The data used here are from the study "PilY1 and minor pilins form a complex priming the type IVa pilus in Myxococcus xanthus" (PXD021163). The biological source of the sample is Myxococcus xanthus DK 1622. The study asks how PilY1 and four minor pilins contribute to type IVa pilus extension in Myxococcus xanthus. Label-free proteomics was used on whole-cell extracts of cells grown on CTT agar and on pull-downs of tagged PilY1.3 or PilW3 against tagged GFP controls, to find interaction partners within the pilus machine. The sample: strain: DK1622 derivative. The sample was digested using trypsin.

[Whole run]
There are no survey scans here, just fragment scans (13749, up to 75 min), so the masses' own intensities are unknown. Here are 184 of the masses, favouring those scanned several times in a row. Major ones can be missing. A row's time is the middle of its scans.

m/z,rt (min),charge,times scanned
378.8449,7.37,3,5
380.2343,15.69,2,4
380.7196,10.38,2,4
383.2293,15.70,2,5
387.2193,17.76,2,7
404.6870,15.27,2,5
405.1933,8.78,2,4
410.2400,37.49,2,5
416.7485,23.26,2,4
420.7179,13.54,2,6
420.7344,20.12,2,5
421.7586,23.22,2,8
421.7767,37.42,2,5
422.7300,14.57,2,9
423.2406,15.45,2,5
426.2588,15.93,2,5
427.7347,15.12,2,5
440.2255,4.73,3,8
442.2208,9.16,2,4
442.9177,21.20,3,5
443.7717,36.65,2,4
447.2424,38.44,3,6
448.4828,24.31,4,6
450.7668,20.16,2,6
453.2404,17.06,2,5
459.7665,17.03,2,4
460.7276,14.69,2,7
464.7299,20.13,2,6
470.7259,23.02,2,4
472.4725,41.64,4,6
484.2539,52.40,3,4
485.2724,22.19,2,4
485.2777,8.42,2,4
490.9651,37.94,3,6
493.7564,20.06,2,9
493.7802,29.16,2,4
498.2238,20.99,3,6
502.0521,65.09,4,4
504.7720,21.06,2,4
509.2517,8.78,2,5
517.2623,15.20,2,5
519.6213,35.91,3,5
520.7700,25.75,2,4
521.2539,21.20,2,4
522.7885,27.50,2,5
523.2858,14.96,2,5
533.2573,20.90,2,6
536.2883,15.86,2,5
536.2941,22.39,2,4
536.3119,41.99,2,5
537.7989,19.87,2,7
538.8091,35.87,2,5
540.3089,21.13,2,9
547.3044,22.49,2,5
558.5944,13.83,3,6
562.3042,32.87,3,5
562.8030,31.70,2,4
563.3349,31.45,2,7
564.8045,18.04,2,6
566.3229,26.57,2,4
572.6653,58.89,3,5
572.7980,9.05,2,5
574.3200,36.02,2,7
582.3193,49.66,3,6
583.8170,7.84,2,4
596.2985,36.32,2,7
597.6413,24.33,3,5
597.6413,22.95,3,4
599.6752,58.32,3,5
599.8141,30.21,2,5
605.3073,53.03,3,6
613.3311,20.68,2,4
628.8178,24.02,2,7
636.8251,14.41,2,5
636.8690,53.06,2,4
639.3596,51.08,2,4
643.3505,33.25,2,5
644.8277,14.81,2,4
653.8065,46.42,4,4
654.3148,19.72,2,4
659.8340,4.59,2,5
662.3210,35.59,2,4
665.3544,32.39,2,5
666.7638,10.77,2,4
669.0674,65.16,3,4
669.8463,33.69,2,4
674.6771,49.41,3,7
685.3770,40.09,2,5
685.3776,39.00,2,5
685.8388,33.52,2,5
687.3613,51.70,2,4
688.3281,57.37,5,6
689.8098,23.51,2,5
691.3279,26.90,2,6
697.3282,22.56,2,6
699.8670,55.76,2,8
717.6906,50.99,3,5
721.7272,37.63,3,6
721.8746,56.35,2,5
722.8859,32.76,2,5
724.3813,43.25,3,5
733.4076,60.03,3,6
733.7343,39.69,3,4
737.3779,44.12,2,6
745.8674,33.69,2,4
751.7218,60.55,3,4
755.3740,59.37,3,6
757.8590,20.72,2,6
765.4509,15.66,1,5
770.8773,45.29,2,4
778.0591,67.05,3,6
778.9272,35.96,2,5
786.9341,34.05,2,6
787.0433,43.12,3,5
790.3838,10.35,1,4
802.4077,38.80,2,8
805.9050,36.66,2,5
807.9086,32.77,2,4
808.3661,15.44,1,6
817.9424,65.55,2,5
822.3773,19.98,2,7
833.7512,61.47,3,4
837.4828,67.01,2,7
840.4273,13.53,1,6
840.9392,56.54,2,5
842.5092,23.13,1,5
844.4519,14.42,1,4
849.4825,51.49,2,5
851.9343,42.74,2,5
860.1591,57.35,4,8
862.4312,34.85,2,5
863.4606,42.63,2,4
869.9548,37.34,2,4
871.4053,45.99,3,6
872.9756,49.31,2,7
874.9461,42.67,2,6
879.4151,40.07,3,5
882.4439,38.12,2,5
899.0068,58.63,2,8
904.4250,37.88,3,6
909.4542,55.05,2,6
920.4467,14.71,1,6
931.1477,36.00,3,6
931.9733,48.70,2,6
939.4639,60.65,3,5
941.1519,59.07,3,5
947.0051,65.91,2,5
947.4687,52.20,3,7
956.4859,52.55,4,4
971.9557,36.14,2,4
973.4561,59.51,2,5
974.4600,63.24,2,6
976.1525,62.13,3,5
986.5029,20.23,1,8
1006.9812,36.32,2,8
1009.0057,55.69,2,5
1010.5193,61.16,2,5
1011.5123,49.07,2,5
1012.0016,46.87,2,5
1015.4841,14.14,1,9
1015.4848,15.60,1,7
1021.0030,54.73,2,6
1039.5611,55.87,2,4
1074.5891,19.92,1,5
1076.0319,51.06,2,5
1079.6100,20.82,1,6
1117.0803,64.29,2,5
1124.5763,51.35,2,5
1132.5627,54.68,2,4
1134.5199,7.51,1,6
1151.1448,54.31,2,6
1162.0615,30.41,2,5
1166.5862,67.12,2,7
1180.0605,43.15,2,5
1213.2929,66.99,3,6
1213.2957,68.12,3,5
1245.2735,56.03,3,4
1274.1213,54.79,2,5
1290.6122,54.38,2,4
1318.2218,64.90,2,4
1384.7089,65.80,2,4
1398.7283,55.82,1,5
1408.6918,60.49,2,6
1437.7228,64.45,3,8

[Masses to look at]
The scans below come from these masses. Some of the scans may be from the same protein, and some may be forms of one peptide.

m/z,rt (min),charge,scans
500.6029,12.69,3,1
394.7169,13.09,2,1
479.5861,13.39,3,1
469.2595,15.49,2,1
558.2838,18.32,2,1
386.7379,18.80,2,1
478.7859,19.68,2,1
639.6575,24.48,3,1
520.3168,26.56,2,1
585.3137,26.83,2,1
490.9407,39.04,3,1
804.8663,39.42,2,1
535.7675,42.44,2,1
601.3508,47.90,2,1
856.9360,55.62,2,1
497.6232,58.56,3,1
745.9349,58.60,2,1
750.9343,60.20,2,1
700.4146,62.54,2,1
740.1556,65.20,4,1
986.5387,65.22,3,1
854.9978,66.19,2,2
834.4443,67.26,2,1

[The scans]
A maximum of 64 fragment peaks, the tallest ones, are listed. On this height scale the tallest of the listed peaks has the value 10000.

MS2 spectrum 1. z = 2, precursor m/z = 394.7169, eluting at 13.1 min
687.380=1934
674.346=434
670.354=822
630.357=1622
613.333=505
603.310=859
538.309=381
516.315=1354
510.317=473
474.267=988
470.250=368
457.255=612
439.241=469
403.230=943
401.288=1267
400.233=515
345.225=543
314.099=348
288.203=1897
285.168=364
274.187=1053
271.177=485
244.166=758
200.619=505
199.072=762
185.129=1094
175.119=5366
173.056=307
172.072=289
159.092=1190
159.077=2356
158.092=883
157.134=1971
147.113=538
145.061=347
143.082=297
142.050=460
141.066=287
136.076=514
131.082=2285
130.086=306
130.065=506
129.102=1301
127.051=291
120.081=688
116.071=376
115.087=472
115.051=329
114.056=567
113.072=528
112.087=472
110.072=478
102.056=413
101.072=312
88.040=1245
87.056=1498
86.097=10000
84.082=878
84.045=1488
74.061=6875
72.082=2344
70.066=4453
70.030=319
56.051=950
Annotation: 175.119 (y1 +R) | 288.203 (y2 +L) | 401.288 (y3 +I) | 516.315 (y4 +D) | 630.357 (y5 +N) | 687.380 (y6 +G) | 159.077 (b2 +TG) | 158.092 (y1-17) | 271.177 (y2-17) | 613.333 (y5-17) | 670.354 (y6-17) | 141.066 (b2-18) | 74.061 (a1) | 131.082 (a2) | 172.072 (internal-GN) | 86.097 (immonium L/I) | 87.056 (immonium N) | 88.040 (immonium D) | 112.087 (immonium R-17)
Best candidate: TGNDILR - 99%
Source protein: Lipoprotein (MXAN_7220, Q1CW90)

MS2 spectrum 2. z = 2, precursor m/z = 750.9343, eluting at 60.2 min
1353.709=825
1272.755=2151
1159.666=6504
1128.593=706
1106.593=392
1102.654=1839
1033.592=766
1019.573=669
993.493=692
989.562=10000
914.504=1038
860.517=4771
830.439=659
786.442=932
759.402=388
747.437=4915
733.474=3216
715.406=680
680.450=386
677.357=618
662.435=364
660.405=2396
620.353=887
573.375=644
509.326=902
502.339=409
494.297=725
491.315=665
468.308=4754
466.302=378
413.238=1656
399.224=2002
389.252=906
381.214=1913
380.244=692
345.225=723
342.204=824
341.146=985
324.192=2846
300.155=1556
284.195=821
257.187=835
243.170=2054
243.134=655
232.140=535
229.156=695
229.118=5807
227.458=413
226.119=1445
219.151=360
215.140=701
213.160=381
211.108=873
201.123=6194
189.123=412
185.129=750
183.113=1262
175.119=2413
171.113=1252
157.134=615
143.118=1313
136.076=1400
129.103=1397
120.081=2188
Annotation: 175.119 (y1 +R) | 389.252 (y3 +TL) | 502.339 (y4 +L) | 573.375 (y5 +A) | 660.405 (y6 +S) | 747.437 (y7 +S) | 860.517 (y8 +L) | 989.562 (y9 +E) | 1102.654 (y10 +I) | 1159.666 (y11 +G) | 1272.755 (y12 +L) | 229.118 (b2 +EV) | 342.204 (b3 +L) | 399.224 (b4 +G) | 211.108 (b2-18) | 324.192 (b3-18) | 381.214 (b4-18) | 494.297 (b5-18) | 201.123 (a2) | 143.118 (internal-LG-28) | 157.134 (internal-AL-28) | 171.113 (internal-LG) | 185.129 (internal-AL) | 213.160 (internal-VL) | 215.140 (internal-LT) | 243.134 (internal-IE) | 284.195 (internal-LGI) | 300.155 (internal-GIE) | 413.238 (internal-LGIE)
Best candidate: EVLGIELSSALTLR - 99%
Source protein: TonB family protein (MXAN_0821, Q1DE39)

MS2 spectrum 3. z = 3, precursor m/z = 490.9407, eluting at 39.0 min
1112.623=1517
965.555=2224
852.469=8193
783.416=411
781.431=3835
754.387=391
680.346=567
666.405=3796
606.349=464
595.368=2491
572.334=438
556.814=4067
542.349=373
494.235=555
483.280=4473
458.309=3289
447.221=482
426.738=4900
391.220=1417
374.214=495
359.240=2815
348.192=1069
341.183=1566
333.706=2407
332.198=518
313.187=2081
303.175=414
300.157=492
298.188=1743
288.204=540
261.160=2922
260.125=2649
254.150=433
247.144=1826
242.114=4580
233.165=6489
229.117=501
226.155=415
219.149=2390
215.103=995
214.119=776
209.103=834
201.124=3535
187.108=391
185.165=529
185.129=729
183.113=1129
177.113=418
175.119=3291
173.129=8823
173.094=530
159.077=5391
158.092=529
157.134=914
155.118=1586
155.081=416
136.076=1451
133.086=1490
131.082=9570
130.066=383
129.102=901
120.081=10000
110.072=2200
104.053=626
Annotation: 175.119 (y1 +R) | 288.204 (y2 +I) | 359.240 (y3 +A) | 458.309 (y4 +V) | 595.368 (y5 +H) | 298.188 (y5^2+) | 666.405 (y6 +A) | 333.706 (y6^2+) | 781.431 (y7 +D) | 391.220 (y7^2+) | 852.469 (y8 +A) | 426.738 (y8^2+) | 965.555 (y9 +L) | 483.280 (y9^2+) | 1112.623 (y10 +F) | 556.814 (y10^2+) | 606.349 (y11^2+ +V) | 159.077 (b2 +SA) | 260.125 (b3 +T) | 158.092 (y1-17) | 242.114 (b3-18) | 341.183 (b4-18) | 131.082 (a2) | 155.081 (internal-AT-18) | 157.134 (internal-LA-28) | 173.094 (internal-AT) | 173.129 (internal-TV-28) | 183.113 (internal-TV-18) | 185.129 (internal-LA) | 201.124 (internal-TV) | 209.103 (internal-AH) | 219.149 (internal-VF-28) | 233.165 (internal-FL-28) | 247.144 (internal-VF) | 261.160 (internal-FL) | 300.157 (internal-LAD) | 332.198 (internal-FLA) | 348.192 (internal-TVF) | 447.221 (internal-FLAD) | 110.072 (immonium H) | 120.081 (immonium F)
Best candidate: SATVFLADAHVAIR - 99%
Source protein: TonB-dependent receptor (MXAN_7331, Q1CVX9)

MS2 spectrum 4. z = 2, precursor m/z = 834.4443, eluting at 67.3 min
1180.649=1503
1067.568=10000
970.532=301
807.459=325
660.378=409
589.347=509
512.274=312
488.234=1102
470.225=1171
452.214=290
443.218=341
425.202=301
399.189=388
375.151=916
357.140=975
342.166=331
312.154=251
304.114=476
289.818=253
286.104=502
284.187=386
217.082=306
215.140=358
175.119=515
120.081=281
Annotation: 175.119 (y1 +R) | 589.347 (y5) | 660.378 (y6 +A) | 807.459 (y7 +F) | 970.532 (y8 +Y) | 1067.568 (y9 +P) | 1180.649 (y10 +L) | 375.151 (b4) | 488.234 (b5 +L) | 357.140 (b4-18) | 470.225 (b5-18) | 215.140 (internal-TL) | 217.082 (internal-DT) | 286.104 (internal-SDT-18) | 304.114 (internal-SDT) | 120.081 (immonium F)
Best candidate: ASDTLLPYFAPFVAR - 99%
Source protein: TonB-dependent receptor (MXAN_7331, Q1CVX9)

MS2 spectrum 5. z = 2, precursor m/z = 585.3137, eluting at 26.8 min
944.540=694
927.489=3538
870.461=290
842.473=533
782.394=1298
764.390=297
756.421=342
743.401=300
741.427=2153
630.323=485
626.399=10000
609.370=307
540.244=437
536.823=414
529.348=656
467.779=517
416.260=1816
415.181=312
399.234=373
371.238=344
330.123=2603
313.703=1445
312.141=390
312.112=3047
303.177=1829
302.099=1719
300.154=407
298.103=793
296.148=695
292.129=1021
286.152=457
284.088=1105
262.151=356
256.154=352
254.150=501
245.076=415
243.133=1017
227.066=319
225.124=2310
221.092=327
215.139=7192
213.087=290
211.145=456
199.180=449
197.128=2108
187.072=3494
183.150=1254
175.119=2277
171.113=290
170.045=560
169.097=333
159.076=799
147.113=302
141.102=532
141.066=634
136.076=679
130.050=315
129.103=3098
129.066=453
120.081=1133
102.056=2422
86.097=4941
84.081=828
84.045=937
Annotation: 175.119 (y1 +R) | 303.177 (y2 +Q) | 416.260 (y3 +I) | 529.348 (y4 +I) | 626.399 (y5 +P) | 313.703 (y5^2+) | 741.427 (y6 +D) | 870.461 (y7 +E) | 927.489 (y8 +G) | 243.133 (b2 +EL) | 300.154 (b3 +G) | 286.152 (y2-17) | 399.234 (y3-17) | 609.370 (y5-17) | 225.124 (b2-18) | 102.056 (a1) | 215.139 (a2) | 159.076 (internal-GE-28) | 171.113 (internal-LG) | 183.150 (internal-PI-28) | 187.072 (internal-GE) | 211.145 (internal-PI) | 213.087 (internal-DP) | 227.066 (internal-ED-18) | 245.076 (internal-ED) | 284.088 (internal-GED-18) | 302.099 (internal-GED) | 415.181 (internal-LGED) | 84.045 (immonium E-18) | 86.097 (immonium L/I)
Best candidate: ELGEDPIIQR - 99%
Source protein: Lipoprotein (MXAN_7220, Q1CW90)

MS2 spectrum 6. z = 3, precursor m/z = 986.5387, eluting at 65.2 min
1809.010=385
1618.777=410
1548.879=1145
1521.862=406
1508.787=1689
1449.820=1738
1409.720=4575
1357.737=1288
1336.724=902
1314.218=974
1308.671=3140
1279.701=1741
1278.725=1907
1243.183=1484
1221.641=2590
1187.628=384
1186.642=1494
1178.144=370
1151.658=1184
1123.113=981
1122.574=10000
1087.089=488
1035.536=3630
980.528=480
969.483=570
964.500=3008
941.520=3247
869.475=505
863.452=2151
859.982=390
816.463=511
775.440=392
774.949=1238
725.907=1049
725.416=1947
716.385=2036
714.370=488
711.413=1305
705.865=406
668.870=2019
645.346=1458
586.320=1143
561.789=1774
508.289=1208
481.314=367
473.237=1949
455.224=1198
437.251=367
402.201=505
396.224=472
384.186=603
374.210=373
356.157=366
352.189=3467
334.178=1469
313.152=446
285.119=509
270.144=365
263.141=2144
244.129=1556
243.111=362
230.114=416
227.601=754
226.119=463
Annotation: 437.251 (y3 +YVR) | 508.289 (y4 +A) | 645.346 (y5 +H) | 716.385 (y6 +A) | 863.452 (y7 +F) | 964.500 (y8 +T) | 1035.536 (y9 +A) | 1122.574 (y10 +S) | 561.789 (y10^2+) | 1221.641 (y11 +V) | 1308.671 (y12 +S) | 1409.720 (y13 +T) | 1508.787 (y14 +V) | 1087.089 (y20^2+) | 1186.642 (y22^2+ +QA) | 1243.183 (y23^2+ +L) | 1314.218 (y25^2+ +AA) | 1357.737 (y26^2+ +S) | 244.129 (b3 +SGV) | 402.201 (b5 +SA) | 473.237 (b6 +A) | 586.320 (b7 +L) | 714.370 (b8 +Q) | 941.520 (b10 +AR) | 1151.658 (b12 +PL) | 1279.701 (b13 +Q) | 1336.724 (b14 +G) | 668.870 (b14^2+) | 1449.820 (b15 +L) | 725.416 (b15^2+) | 1548.879 (b16 +V) | 774.949 (b16^2+) | 1178.144 (y22-17^2+) | 226.119 (b3-18) | 313.152 (b4-18) | 384.186 (b5-18) | 455.224 (b6-18) | 816.463 (b17-18^2+) | 859.982 (b18-18^2+) | 980.528 (precursor-18^3+) | 230.114 (internal-SAA) | 263.141 (internal-YV) | 334.178 (internal-AYV) | 396.224 (internal-PLQG)
Best candidate: SGVSAALQARPLQGLVTSVSATFAHAYVR - 99%
Source protein: TonB-dependent receptor (MXAN_7331, Q1CVX9)

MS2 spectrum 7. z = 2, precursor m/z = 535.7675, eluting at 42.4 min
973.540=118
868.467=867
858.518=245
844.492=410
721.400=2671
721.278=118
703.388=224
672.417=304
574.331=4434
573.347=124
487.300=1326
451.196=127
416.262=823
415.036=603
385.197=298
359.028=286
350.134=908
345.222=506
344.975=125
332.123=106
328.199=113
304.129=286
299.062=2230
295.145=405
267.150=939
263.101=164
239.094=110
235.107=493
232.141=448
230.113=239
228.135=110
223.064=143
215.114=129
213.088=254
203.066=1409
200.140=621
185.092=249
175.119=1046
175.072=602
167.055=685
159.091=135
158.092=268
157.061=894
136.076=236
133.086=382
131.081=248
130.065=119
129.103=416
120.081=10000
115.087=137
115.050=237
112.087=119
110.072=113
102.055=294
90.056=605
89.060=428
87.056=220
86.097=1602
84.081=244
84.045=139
Annotation: 175.119 (y1 +R) | 232.141 (y2 +G) | 345.222 (y3 +L) | 416.262 (y4 +A) | 487.300 (y5 +A) | 574.331 (y6 +S) | 721.400 (y7 +F) | 868.467 (y8 +F) | 203.066 (b2 +SD) | 350.134 (b3 +F) | 158.092 (y1-17) | 215.114 (y2-17) | 328.199 (y3-17) | 703.388 (y7-18) | 332.123 (b3-18) | 175.072 (a2) | 230.113 (internal-SAA) | 235.107 (internal-FS) | 263.101 (internal-DF) | 267.150 (internal-FF-28) | 295.145 (internal-FF) | 86.097 (immonium L/I) | 112.087 (immonium R-17) | 120.081 (immonium F)
Best candidate: SDFFSAALGR - 99%
Source protein: TonB-dependent receptor (MXAN_7331, Q1CVX9)

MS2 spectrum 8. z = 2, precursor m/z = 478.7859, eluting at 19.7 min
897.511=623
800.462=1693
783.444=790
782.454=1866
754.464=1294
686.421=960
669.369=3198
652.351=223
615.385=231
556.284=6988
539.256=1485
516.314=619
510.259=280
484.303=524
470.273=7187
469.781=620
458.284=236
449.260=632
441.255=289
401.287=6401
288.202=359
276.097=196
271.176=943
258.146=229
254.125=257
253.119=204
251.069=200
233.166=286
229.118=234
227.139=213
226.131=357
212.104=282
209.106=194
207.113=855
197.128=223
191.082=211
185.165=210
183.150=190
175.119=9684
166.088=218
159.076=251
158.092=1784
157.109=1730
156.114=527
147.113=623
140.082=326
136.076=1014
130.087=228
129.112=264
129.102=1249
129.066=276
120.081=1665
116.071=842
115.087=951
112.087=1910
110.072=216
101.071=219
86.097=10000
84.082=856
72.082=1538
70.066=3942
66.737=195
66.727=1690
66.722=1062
Annotation: 175.119 (y1 +R) | 288.202 (y2 +L) | 401.287 (y3 +L) | 516.314 (y4 +D) | 615.385 (y5 +V) | 686.421 (y6 +A) | 800.462 (y7 +N) | 441.255 (b4) | 556.284 (b5 +D) | 669.369 (b6 +L) | 782.454 (b7 +L) | 157.109 (y1-18) | 158.092 (y1-17) | 271.176 (y2-17) | 783.444 (y7-17) | 254.125 (b2-17) | 539.256 (b5-17) | 129.112 (a1) | 469.781 (precursor-18^2+) | 470.273 (precursor-17^2+) | 229.118 (internal-DL) | 72.082 (immonium V) | 86.097 (immonium L/I) | 112.087 (immonium R-17)
Best candidate: RNAVDLLR - 99%
Source protein: TonB-dependent receptor (MXAN_7331, Q1CVX9)

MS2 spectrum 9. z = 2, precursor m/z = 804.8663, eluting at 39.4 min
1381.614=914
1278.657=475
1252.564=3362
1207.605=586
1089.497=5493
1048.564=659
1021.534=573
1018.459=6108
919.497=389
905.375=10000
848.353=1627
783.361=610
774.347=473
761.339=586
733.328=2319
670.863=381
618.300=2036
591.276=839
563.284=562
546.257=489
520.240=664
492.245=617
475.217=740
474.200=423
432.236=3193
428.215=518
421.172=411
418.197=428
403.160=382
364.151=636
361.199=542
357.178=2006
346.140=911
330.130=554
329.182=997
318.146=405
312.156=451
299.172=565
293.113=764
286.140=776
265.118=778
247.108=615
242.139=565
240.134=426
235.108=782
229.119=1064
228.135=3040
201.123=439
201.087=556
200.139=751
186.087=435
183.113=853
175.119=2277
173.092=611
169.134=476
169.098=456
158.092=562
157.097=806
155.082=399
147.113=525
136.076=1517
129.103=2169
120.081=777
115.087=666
Annotation: 175.119 (y1 +R) | 361.199 (y2 +W) | 432.236 (y3 +A) | 618.300 (y5 +AD) | 733.328 (y6 +D) | 848.353 (y7 +D) | 905.375 (y8 +G) | 1018.459 (y9 +L) | 1089.497 (y10 +A) | 1252.564 (y11 +Y) | 1381.614 (y12 +E) | 228.135 (b3 +AGV) | 357.178 (b4 +E) | 520.240 (b5 +Y) | 591.276 (b6 +A) | 158.092 (y1-17) | 200.139 (a3) | 329.182 (a4) | 492.245 (a5) | 563.284 (a6) | 129.103 (internal-GV-28) | 157.097 (internal-GV) | 201.123 (internal-VE-28) | 229.119 (internal-VE) | 235.108 (internal-YA) | 265.118 (internal-EY-28) | 286.140 (internal-GVE) | 293.113 (internal-EY) | 346.140 (internal-EYA-18) | 364.151 (internal-EYA) | 136.076 (immonium Y)
Best candidate: AGVEYALGDDADAWR - 99%
Source protein: TonB-dependent receptor (MXAN_7331, Q1CVX9)

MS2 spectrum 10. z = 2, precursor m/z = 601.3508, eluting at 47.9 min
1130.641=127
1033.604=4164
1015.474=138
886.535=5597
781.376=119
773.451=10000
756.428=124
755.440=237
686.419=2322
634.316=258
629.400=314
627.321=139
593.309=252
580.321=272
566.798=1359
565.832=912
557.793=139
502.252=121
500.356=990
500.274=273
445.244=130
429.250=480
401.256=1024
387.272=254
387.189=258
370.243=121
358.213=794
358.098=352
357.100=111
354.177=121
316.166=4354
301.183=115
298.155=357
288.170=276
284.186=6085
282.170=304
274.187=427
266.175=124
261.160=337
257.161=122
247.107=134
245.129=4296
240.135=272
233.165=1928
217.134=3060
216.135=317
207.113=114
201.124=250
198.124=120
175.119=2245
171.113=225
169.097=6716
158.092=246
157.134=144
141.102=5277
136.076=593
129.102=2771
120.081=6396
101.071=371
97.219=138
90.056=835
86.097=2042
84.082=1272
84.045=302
Annotation: 175.119 (y1 +R) | 274.187 (y2 +V) | 387.272 (y3 +L) | 500.356 (y4 +L) | 629.400 (y5 +E) | 686.419 (y6 +G) | 773.451 (y7 +S) | 886.535 (y8 +I) | 1033.604 (y9 +F) | 565.832 (y10^2+ +P) | 169.097 (b2 +AP) | 316.166 (b3 +F) | 429.250 (b4 +I) | 158.092 (y1-17) | 257.161 (y2-17) | 370.243 (y3-17) | 755.440 (y7-18) | 756.428 (y7-17) | 298.155 (b3-18) | 141.102 (a2) | 288.170 (a3) | 401.256 (a4) | 201.124 (internal-IS) | 217.134 (internal-PF-28) | 233.165 (internal-FI-28) | 245.129 (internal-PF) | 261.160 (internal-FI) | 358.213 (internal-PFI) | 387.189 (internal-ISGE) | 445.244 (internal-PFIS) | 84.045 (immonium E-18) | 86.097 (immonium L/I) | 120.081 (immonium F)
Best candidate: APFISGELLVR - 99%
Source protein: TonB family protein (MXAN_0821, Q1DE39)

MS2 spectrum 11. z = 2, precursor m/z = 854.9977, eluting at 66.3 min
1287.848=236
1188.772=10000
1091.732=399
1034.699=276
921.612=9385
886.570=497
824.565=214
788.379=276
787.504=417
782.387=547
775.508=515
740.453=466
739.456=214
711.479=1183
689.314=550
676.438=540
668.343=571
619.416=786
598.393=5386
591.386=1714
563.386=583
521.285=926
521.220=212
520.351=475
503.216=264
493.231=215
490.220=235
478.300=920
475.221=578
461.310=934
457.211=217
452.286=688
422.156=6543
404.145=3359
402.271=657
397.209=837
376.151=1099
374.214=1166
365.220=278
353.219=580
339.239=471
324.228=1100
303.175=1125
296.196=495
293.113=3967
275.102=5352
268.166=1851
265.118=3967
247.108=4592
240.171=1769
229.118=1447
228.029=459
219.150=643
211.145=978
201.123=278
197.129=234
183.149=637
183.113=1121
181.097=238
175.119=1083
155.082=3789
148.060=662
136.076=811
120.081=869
Annotation: 402.271 (y4) | 598.393 (y6 +PV) | 711.479 (y7 +L) | 824.565 (y8 +I) | 921.612 (y9 +P) | 461.310 (y9^2+) | 1034.699 (y10 +I) | 1188.772 (y12 +PG) | 1287.848 (y13 +V) | 293.113 (b2 +EY) | 422.156 (b3 +E) | 521.220 (b4 +V) | 788.379 (b7 +PGI) | 275.102 (b2-18) | 404.145 (b3-18) | 503.216 (b4-18) | 265.118 (a2) | 493.231 (a4) | 155.082 (internal-PG) | 183.149 (internal-IP-28) | 197.129 (internal-VP) | 201.123 (internal-EV-28) | 211.145 (internal-IP) | 229.118 (internal-EV) | 268.166 (internal-PGI) | 296.196 (internal-PVV) | 324.228 (internal-IPI) | 353.219 (internal-PVVG) | 365.220 (internal-PGIP) | 452.286 (internal-PVVGV) | 478.300 (internal-PGIPI) | 520.351 (internal-PILPV) | 591.386 (internal-PGIPIL) | 619.416 (internal-PILPVV) | 136.076 (immonium Y)
Best candidate: EYEVPGIPILPVVGVK - 99%
Source protein: TonB family protein (MXAN_0821, Q1DE39)

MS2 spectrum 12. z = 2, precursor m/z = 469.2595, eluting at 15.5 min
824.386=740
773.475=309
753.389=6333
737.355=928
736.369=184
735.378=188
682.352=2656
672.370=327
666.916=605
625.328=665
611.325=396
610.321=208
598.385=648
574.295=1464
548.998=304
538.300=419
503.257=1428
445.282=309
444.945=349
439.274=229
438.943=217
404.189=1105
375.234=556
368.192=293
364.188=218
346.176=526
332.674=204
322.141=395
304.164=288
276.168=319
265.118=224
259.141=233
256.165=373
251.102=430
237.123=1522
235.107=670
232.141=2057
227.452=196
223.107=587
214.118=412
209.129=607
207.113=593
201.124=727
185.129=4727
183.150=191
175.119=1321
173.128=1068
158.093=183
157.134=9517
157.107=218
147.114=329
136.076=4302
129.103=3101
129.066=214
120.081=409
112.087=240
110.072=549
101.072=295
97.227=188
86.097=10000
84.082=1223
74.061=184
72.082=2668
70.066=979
Annotation: 175.119 (y1 +R) | 276.168 (y2 +T) | 375.234 (y3 +V) | 538.300 (y4 +Y) | 625.328 (y5 +S) | 682.352 (y6 +G) | 753.389 (y7 +A) | 185.129 (b2 +AL) | 256.165 (b3 +A) | 157.107 (y1-18) | 158.093 (y1-17) | 259.141 (y2-17) | 304.164 (y5-18^2+) | 332.674 (y6-18^2+) | 735.378 (y7-18) | 736.369 (y7-17) | 368.192 (y7-18^2+) | 157.134 (a2) | 101.072 (internal-AG-28) | 129.066 (internal-AG) | 223.107 (internal-SY-28) | 251.102 (internal-SY) | 72.082 (immonium V) | 74.061 (immonium T) | 86.097 (immonium L/I) | 112.087 (immonium R-17) | 136.076 (immonium Y)
Best candidate: ALAGSYVTR - 99%
Source protein: TonB-dependent receptor (MXAN_7331, Q1CVX9)
Likely also present: LSYAVGDGR, charge 2, m/z 469.24; its peaks: 201.124 (b2) | 232.141 (y2) | 364.188 (b3) | 404.189 (y4) | 503.257 (y5) | 574.295 (y6) | 737.355 (y7) | 824.386 (y8)

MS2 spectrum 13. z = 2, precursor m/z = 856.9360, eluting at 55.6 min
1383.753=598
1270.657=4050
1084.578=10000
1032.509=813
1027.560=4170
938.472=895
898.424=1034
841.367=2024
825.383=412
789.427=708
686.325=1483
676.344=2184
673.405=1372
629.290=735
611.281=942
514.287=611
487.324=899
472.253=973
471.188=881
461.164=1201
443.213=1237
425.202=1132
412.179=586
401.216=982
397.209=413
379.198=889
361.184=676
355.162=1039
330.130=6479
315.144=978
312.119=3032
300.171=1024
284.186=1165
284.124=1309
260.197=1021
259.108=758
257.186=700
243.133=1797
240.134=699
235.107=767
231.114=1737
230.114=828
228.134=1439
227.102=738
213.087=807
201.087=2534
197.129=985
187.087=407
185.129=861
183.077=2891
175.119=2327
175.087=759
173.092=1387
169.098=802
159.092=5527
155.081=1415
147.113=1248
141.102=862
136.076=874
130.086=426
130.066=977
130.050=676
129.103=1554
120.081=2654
Annotation: 147.113 (y1 +K) | 260.197 (y2 +L) | 487.324 (y4 +QV) | 673.405 (y5 +W) | 1027.560 (y8 +PEQ) | 514.287 (y8^2+) | 1084.578 (y9 +G) | 1270.657 (y10 +W) | 1383.753 (y11 +L) | 201.087 (b2 +EA) | 330.130 (b3 +E) | 443.213 (b4 +L) | 629.290 (b5 +W) | 129.103 (y1-18) | 130.086 (y1-17) | 183.077 (b2-18) | 312.119 (b3-18) | 425.202 (b4-18) | 611.281 (b5-18) | 173.092 (a2) | 155.081 (internal-GP) | 227.102 (internal-PE) | 228.134 (internal-QV) | 243.133 (internal-EL) | 284.124 (internal-GPE) | 300.171 (internal-LW) | 315.144 (internal-QW) | 355.162 (internal-PEQ) | 159.092 (immonium W)
Best candidate: EAELWGPEQWQVLK - 99%
Source protein: Lipoprotein (MXAN_7220, Q1CW90)

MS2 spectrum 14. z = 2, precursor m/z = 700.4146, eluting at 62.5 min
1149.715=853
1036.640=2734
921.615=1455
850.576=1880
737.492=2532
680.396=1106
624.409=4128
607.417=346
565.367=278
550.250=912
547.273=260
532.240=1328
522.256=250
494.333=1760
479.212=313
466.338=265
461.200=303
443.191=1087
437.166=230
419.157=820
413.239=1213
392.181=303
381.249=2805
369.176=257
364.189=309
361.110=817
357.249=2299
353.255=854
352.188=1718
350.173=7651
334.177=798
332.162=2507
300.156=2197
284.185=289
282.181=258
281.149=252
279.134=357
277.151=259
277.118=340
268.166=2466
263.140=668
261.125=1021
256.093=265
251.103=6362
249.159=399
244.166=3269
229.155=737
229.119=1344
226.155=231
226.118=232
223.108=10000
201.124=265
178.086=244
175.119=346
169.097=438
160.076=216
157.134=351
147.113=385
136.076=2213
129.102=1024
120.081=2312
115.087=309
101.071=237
Annotation: 147.113 (y1 +K) | 244.166 (y2 +P) | 357.249 (y3 +L) | 624.409 (y6 +PAV) | 737.492 (y7 +L) | 850.576 (y8 +I) | 921.615 (y9 +A) | 1036.640 (y10 +D) | 1149.715 (y11 +I) | 251.103 (b2 +SY) | 364.189 (b3 +I) | 479.212 (b4 +D) | 550.250 (b5 +A) | 129.102 (y1-18) | 226.155 (y2-18) | 461.200 (b4-18) | 532.240 (b5-18) | 223.108 (a2) | 522.256 (a5) | 169.097 (internal-PA) | 201.124 (internal-ID-28) | 229.119 (internal-ID) | 268.166 (internal-PAV) | 282.181 (internal-LPA) | 300.156 (internal-IDA) | 381.249 (internal-LPAV) | 392.181 (internal-YID) | 413.239 (internal-IDAI) | 136.076 (immonium Y)
Best candidate: SYIDAILPAVLPK - 99%
Source protein: TonB family protein (MXAN_0821, Q1DE39)

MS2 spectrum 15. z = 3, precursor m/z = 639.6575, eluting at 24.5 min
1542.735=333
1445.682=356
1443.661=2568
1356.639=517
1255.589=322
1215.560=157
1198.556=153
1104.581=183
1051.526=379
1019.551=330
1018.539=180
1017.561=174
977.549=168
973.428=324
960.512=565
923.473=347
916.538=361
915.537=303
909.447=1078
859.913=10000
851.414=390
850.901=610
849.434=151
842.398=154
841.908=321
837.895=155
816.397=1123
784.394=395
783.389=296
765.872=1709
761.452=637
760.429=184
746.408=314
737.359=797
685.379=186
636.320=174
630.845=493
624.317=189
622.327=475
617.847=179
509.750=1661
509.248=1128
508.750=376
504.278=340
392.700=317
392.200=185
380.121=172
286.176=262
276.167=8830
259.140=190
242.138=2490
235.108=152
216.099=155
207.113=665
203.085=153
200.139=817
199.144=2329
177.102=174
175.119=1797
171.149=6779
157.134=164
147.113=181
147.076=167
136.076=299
Annotation: 175.119 (y1 +R) | 276.167 (y2 +T) | 504.278 (y4 +LD) | 746.408 (y6 +LE) | 624.317 (y10^2+) | 737.359 (y12^2+ +PE) | 765.872 (y13^2+ +G) | 816.397 (y14^2+ +T) | 859.913 (y15^2+ +S) | 909.447 (y16^2+ +V) | 199.144 (b2 +VV) | 286.176 (b3 +S) | 259.140 (y2-17) | 850.901 (y15-18^2+) | 171.149 (a2)
Best candidate: VVSTGPETERDLELDTR - 99%
Source protein: TonB family protein (MXAN_0821, Q1DE39)

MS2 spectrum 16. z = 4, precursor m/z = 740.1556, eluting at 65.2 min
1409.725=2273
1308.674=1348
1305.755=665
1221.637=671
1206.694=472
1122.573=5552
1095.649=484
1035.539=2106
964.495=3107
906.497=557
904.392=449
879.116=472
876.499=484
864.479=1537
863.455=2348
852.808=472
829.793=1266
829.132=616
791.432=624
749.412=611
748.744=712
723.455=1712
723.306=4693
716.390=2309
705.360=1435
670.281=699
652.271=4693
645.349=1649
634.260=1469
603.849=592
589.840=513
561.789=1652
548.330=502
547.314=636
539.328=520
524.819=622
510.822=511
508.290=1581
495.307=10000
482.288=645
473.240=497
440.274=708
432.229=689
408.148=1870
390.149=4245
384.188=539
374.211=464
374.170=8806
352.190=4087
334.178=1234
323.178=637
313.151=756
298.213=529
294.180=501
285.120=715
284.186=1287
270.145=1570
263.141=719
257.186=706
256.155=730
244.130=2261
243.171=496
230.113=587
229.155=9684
Same neutral mass as scan 6, at another charge and at about the same time. Recurring here: that scan's y7, y8, y9, y10, y10^2+, y11, y12 and y13.
Annotation: 508.290 (y4) | 645.349 (y5 +H) | 323.178 (y5^2+) | 716.390 (y6 +A) | 863.455 (y7 +F) | 432.229 (y7^2+) | 964.495 (y8 +T) | 1035.539 (y9 +A) | 1122.573 (y10 +S) | 561.789 (y10^2+) | 1221.637 (y11 +V) | 1308.674 (y12 +S) | 1409.725 (y13 +T) | 705.360 (y13^2+) | 748.744 (y21^3+) | 791.432 (y22^3+ +Q) | 829.132 (y23^3+ +L) | 852.808 (y24^3+ +A) | 876.499 (y25^3+ +A) | 244.130 (b3 +SGV) | 473.240 (b6 +SAA) | 313.151 (b4-18) | 384.188 (b5-18) | 230.113 (internal-SAA) | 334.178 (internal-AYV) | 495.307 (internal-RPLQ)
Best candidate: SGVSAALQARPLQGLVTSVSATFAHAYVR - 99%
Source protein: TonB-dependent receptor (MXAN_7331, Q1CVX9)

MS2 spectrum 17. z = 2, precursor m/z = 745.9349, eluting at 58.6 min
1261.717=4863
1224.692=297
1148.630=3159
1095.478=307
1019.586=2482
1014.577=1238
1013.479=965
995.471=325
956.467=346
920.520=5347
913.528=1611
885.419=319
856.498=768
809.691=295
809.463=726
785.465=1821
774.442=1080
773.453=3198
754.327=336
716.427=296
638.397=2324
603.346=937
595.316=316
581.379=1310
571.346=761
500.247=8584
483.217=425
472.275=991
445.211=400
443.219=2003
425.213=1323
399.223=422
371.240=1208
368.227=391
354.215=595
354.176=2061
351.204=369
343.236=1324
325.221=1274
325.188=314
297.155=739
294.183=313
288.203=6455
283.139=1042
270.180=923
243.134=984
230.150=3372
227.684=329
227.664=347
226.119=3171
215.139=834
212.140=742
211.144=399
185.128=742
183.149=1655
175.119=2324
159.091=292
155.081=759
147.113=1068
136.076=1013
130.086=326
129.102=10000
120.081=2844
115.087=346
Annotation: 175.119 (y1 +R) | 288.203 (y2 +L) | 603.346 (y5 +LSD) | 716.427 (y6 +I) | 773.453 (y7 +G) | 920.520 (y8 +F) | 1019.586 (y9 +V) | 1148.630 (y10 +E) | 1261.717 (y11 +L) | 230.150 (b2 +TK) | 343.236 (b3 +L) | 472.275 (b4 +E) | 571.346 (b5 +V) | 212.140 (b2-18) | 325.221 (b3-18) | 215.139 (internal-LE-28) | 243.134 (internal-LE) | 120.081 (immonium F)
Best candidate: TKLEVFGILSDLR - 99%
Source protein: TonB-dependent receptor (MXAN_7331, Q1CVX9)

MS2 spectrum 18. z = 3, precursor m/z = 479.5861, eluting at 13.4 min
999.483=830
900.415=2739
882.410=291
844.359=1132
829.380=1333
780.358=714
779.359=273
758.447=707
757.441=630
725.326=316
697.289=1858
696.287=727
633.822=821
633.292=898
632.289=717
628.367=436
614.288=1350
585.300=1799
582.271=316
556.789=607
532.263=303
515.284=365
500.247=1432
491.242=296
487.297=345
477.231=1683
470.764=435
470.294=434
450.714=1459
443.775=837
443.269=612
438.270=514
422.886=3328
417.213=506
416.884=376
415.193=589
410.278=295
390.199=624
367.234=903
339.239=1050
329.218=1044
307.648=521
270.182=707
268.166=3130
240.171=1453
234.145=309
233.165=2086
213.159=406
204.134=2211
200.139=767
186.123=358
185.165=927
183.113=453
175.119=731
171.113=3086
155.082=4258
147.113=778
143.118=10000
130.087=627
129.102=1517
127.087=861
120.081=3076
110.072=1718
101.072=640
Annotation: 147.113 (y1 +K) | 204.134 (y2 +G) | 390.199 (y4 +GE) | 477.231 (y5 +S) | 614.288 (y6 +H) | 307.648 (y6^2+) | 829.380 (y8 +SQ) | 415.193 (y8^2+) | 900.415 (y9 +A) | 450.714 (y9^2+) | 999.483 (y10 +V) | 500.247 (y10^2+) | 556.789 (y11^2+ +L) | 585.300 (y12^2+ +G) | 633.822 (y13^2+ +P) | 422.886 (y13^3+) | 171.113 (b2 +AV) | 268.166 (b3 +P) | 438.270 (b5 +GL) | 129.102 (y1-18) | 130.087 (y1-17) | 186.123 (y2-18) | 725.326 (y7-17) | 882.410 (y9-18) | 491.242 (y10-18^2+) | 143.118 (a2) | 240.171 (a3) | 410.278 (a5) | 127.087 (internal-PG-28) | 155.082 (internal-PG) | 185.165 (internal-LV-28) | 213.159 (internal-LV) | 270.182 (internal-GLV) | 367.234 (internal-VPGL) | 101.072 (immonium Q) | 110.072 (immonium H)
Best candidate: AVPGLVASQHSGEGK - 99%
Source protein: TonB-dependent receptor (MXAN_7331, Q1CVX9)

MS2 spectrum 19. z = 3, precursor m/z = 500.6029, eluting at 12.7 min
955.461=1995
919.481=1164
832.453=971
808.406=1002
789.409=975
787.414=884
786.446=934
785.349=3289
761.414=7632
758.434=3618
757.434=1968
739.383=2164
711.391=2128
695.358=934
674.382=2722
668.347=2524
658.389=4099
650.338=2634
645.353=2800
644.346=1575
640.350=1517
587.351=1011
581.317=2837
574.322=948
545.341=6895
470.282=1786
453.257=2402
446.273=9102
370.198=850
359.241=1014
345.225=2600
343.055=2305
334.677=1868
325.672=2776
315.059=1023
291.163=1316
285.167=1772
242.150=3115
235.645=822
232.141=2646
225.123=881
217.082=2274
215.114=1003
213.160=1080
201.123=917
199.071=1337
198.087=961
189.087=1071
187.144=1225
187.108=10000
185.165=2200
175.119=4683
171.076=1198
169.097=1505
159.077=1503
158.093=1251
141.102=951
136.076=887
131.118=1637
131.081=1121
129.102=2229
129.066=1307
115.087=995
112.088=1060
Annotation: 175.119 (y1 +R) | 232.141 (y2 +G) | 345.225 (y3 +L) | 446.273 (y4 +T) | 545.341 (y5 +V) | 674.382 (y6 +E) | 761.414 (y7 +S) | 832.453 (y8 +A) | 919.481 (y9 +S) | 129.066 (b2 +GA) | 285.167 (b3 +R) | 453.257 (b5 +PA) | 581.317 (b6 +Q) | 291.163 (b6^2+) | 668.347 (b7 +S) | 334.677 (b7^2+) | 739.383 (b8 +A) | 370.198 (b8^2+) | 955.461 (b10 +SE) | 158.093 (y1-17) | 215.114 (y2-17) | 650.338 (b7-18) | 325.672 (b7-18^2+) | 808.406 (b9-18) | 640.350 (a7) | 711.391 (a8) | 131.081 (internal-SA-28) | 141.102 (internal-PA-28) | 159.077 (internal-SA) | 169.097 (internal-PA) | 189.087 (internal-SE-28) | 199.071 (internal-SE-18) | 201.123 (internal-VT) | 217.082 (internal-SE) | 112.088 (immonium R-17)
Best candidate: GARPAQSASEVTLGR - 99%
Source protein: TonB-dependent receptor (MXAN_7331, Q1CVX9)

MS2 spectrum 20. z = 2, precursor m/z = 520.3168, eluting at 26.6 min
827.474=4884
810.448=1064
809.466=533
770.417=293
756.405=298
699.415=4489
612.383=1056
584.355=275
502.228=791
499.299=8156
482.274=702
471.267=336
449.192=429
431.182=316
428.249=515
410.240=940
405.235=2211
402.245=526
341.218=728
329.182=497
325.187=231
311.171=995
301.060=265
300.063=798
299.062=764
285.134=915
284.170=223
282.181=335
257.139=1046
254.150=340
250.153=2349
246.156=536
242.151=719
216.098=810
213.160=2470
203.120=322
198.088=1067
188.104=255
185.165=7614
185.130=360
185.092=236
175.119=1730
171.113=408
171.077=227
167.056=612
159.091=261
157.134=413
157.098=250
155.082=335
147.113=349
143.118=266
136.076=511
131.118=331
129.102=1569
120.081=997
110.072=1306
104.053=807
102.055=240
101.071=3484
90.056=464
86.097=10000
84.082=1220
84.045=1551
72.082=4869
Annotation: 175.119 (y1 +R) | 246.156 (y2 +A) | 402.245 (y4 +GV) | 499.299 (y5 +P) | 250.153 (y5^2+) | 612.383 (y6 +L) | 699.415 (y7 +S) | 827.474 (y8 +Q) | 213.160 (b2 +VI) | 341.218 (b3 +Q) | 428.249 (b4 +S) | 482.274 (y5-17) | 809.466 (y8-18) | 810.448 (y8-17) | 405.235 (y8-18^2+) | 410.240 (b4-18) | 185.165 (a2) | 129.102 (internal-GV-28) | 143.118 (internal-VA-28) | 155.082 (internal-PG) | 157.098 (internal-GV) | 171.113 (internal-VA) | 188.104 (internal-QS-28) | 198.088 (internal-QS-18) | 216.098 (internal-QS) | 242.151 (internal-IQ) | 254.150 (internal-PGV) | 311.171 (internal-IQS-18) | 325.187 (internal-PGVA) | 329.182 (internal-IQS) | 72.082 (immonium V) | 84.045 (immonium Q-17) | 86.097 (immonium L/I) | 101.071 (immonium Q)
Best candidate: VIQSLPGVAR - 99%
Source protein: TonB family protein (MXAN_0821, Q1DE39)

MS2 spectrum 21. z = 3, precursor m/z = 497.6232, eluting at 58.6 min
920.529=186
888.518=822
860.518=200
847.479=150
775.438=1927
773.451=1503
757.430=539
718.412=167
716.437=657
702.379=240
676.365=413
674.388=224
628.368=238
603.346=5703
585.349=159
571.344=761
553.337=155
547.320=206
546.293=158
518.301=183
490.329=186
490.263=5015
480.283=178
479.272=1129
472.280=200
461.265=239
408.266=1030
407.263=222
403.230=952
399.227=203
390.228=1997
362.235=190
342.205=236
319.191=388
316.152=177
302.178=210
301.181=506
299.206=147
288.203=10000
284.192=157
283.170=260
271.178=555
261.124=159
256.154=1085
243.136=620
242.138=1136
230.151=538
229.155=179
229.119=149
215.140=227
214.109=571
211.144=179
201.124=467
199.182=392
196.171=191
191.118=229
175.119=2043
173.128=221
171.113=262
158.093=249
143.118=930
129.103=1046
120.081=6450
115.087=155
The same neutral mass as scan 17, at another charge and at about the same time. Shared peaks include scan 17's b4, b5, y1, y2, y5, y6, y7 and y8.
Annotation: 175.119 (y1 +R) | 288.203 (y2 +L) | 403.230 (y3 +D) | 490.263 (y4 +S) | 603.346 (y5 +L) | 302.178 (y5^2+) | 716.437 (y6 +I) | 773.451 (y7 +G) | 920.529 (y8 +F) | 230.151 (b2 +TK) | 472.280 (b4 +LE) | 571.344 (b5 +V) | 718.412 (b6 +F) | 775.438 (b7 +G) | 888.518 (b8 +I) | 158.093 (y1-17) | 271.178 (y2-17) | 553.337 (b5-18) | 757.430 (b7-18) | 143.118 (internal-GI-28) | 171.113 (internal-GI) | 173.128 (internal-LS-28) | 201.124 (internal-LS) | 215.140 (internal-LE-28) | 229.119 (internal-EV) | 243.136 (internal-LE) | 316.152 (internal-LSD) | 342.205 (internal-LEV) | 120.081 (immonium F)
Best candidate: TKLEVFGILSDLR - 99%
Source protein: TonB-dependent receptor (MXAN_7331, Q1CVX9)

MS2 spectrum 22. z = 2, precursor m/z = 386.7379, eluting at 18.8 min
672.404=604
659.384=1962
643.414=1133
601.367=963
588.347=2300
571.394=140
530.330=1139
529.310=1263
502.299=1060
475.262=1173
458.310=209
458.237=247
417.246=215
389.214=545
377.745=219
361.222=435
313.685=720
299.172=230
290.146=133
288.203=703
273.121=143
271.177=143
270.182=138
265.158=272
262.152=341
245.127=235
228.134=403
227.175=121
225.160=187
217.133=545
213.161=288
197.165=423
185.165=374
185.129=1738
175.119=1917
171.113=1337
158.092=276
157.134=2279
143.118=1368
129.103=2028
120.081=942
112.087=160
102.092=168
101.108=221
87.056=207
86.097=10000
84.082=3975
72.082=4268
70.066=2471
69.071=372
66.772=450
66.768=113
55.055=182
Annotation: 175.119 (y1 +R) | 262.152 (y2 +S) | 361.222 (y3 +V) | 475.262 (y4 +N) | 588.347 (y5 +L) | 659.384 (y6 +A) | 185.129 (b2 +IA) | 158.092 (y1-17) | 245.127 (y2-17) | 458.237 (y4-17) | 157.134 (a2) | 228.134 (internal-LN) | 299.172 (internal-ALN) | 72.082 (immonium V) | 86.097 (immonium L/I) | 87.056 (immonium N) | 112.087 (immonium R-17)
Best candidate: IALNVSR - 99%
Source protein: Lipoprotein (MXAN_7220, Q1CW90)

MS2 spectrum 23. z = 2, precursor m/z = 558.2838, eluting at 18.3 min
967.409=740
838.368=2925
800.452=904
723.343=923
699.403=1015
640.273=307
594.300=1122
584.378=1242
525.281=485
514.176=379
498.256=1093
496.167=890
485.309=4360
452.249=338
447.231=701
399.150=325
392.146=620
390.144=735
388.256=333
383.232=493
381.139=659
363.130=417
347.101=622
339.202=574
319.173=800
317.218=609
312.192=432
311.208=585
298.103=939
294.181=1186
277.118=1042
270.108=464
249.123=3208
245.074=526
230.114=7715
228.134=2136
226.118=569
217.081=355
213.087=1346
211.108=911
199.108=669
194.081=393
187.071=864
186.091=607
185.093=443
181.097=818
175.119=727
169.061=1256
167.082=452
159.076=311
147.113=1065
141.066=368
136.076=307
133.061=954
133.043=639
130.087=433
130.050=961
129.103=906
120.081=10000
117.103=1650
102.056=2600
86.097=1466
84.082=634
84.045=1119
Annotation: 147.113 (y1 +K) | 317.218 (y3 +GL) | 388.256 (y4 +A) | 485.309 (y5 +P) | 584.378 (y6 +V) | 699.403 (y7 +D) | 800.452 (y8 +T) | 187.071 (b2 +EG) | 129.103 (y1-18) | 130.087 (y1-17) | 169.061 (b2-18) | 298.103 (b3-18) | 399.150 (b4-18) | 514.176 (b5-18) | 102.056 (a1) | 159.076 (a2) | 226.118 (internal-PAG) | 339.202 (internal-PAGL) | 84.045 (immonium E-18) | 84.082 (immonium K-17) | 86.097 (immonium L/I)
Best candidate: EGETDVPAGLK - 99%
Source protein: Lipoprotein (MXAN_7220, Q1CW90)
Likely also present: FEDEFQSGR, charge 2, m/z 557.74; its peaks: 175.119 (y1) | 277.118 (b2) | 319.173 (y3) | 392.146 (b3) | 447.231 (y4) | 594.300 (y5) | 723.343 (y6) | 838.368 (y7) | 967.409 (y8)

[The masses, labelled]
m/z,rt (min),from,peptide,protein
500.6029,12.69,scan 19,GARPAQSASEVTLGR,TonB-dependent receptor (Q1CVX9)
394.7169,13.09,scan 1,TGNDILR,Lipoprotein (Q1CW90)
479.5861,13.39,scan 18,AVPGLVASQHSGEGK,TonB-dependent receptor (Q1CVX9)
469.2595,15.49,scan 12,ALAGSYVTR,TonB-dependent receptor (Q1CVX9)
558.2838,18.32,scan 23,EGETDVPAGLK,Lipoprotein (Q1CW90)
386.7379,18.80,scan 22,IALNVSR,Lipoprotein (Q1CW90)
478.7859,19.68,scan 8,RNAVDLLR,TonB-dependent receptor (Q1CVX9)
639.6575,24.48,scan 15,VVSTGPETERDLELDTR,TonB family protein (Q1DE39)
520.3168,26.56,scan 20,VIQSLPGVAR,TonB family protein (Q1DE39)
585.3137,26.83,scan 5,ELGEDPIIQR,Lipoprotein (Q1CW90)
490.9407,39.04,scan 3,SATVFLADAHVAIR,TonB-dependent receptor (Q1CVX9)
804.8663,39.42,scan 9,AGVEYALGDDADAWR,TonB-dependent receptor (Q1CVX9)
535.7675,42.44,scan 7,SDFFSAALGR,TonB-dependent receptor (Q1CVX9)
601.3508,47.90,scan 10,APFISGELLVR,TonB family protein (Q1DE39)
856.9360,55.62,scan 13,EAELWGPEQWQVLK,Lipoprotein (Q1CW90)
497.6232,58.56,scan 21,TKLEVFGILSDLR,TonB-dependent receptor (Q1CVX9)
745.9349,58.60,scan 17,TKLEVFGILSDLR,TonB-dependent receptor (Q1CVX9)
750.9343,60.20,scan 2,EVLGIELSSALTLR,TonB family protein (Q1DE39)
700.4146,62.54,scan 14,SYIDAILPAVLPK,TonB family protein (Q1DE39)
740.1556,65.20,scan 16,SGVSAALQARPLQGLVTSVSATFAHAYVR,TonB-dependent receptor (Q1CVX9)
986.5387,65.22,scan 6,SGVSAALQARPLQGLVTSVSATFAHAYVR,TonB-dependent receptor (Q1CVX9)
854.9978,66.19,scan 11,EYEVPGIPILPVVGVK,TonB family protein (Q1DE39)
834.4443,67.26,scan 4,ASDTLLPYFAPFVAR,TonB-dependent receptor (Q1CVX9)

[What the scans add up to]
- Scans 1, 5, 13, 22 and 23: 5 peptides of Lipoprotein (MXAN_7220, Q1CW90). These scans cover residues 149-162, 173-179, 291-300, 328-338 and 360-366 of its 468 residues.
- Scans 2, 10, 11, 14, 15 and 20: 6 peptides of TonB family protein (MXAN_0821, Q1DE39). These scans cover residues 280-300, 400-412, 468-484, 534-547 and 902-917 of its 920 residues.
- Scans 3, 4, 6, 7, 8, 9, 12, 16, 17, 18, 19 and 21: 10 peptides of TonB-dependent receptor (MXAN_7331, Q1CVX9). These scans cover residues 156-170, 179-201, 348-356, 373-382, 406-418, 560-574, 649-692 and 731-744 of its 803 residues.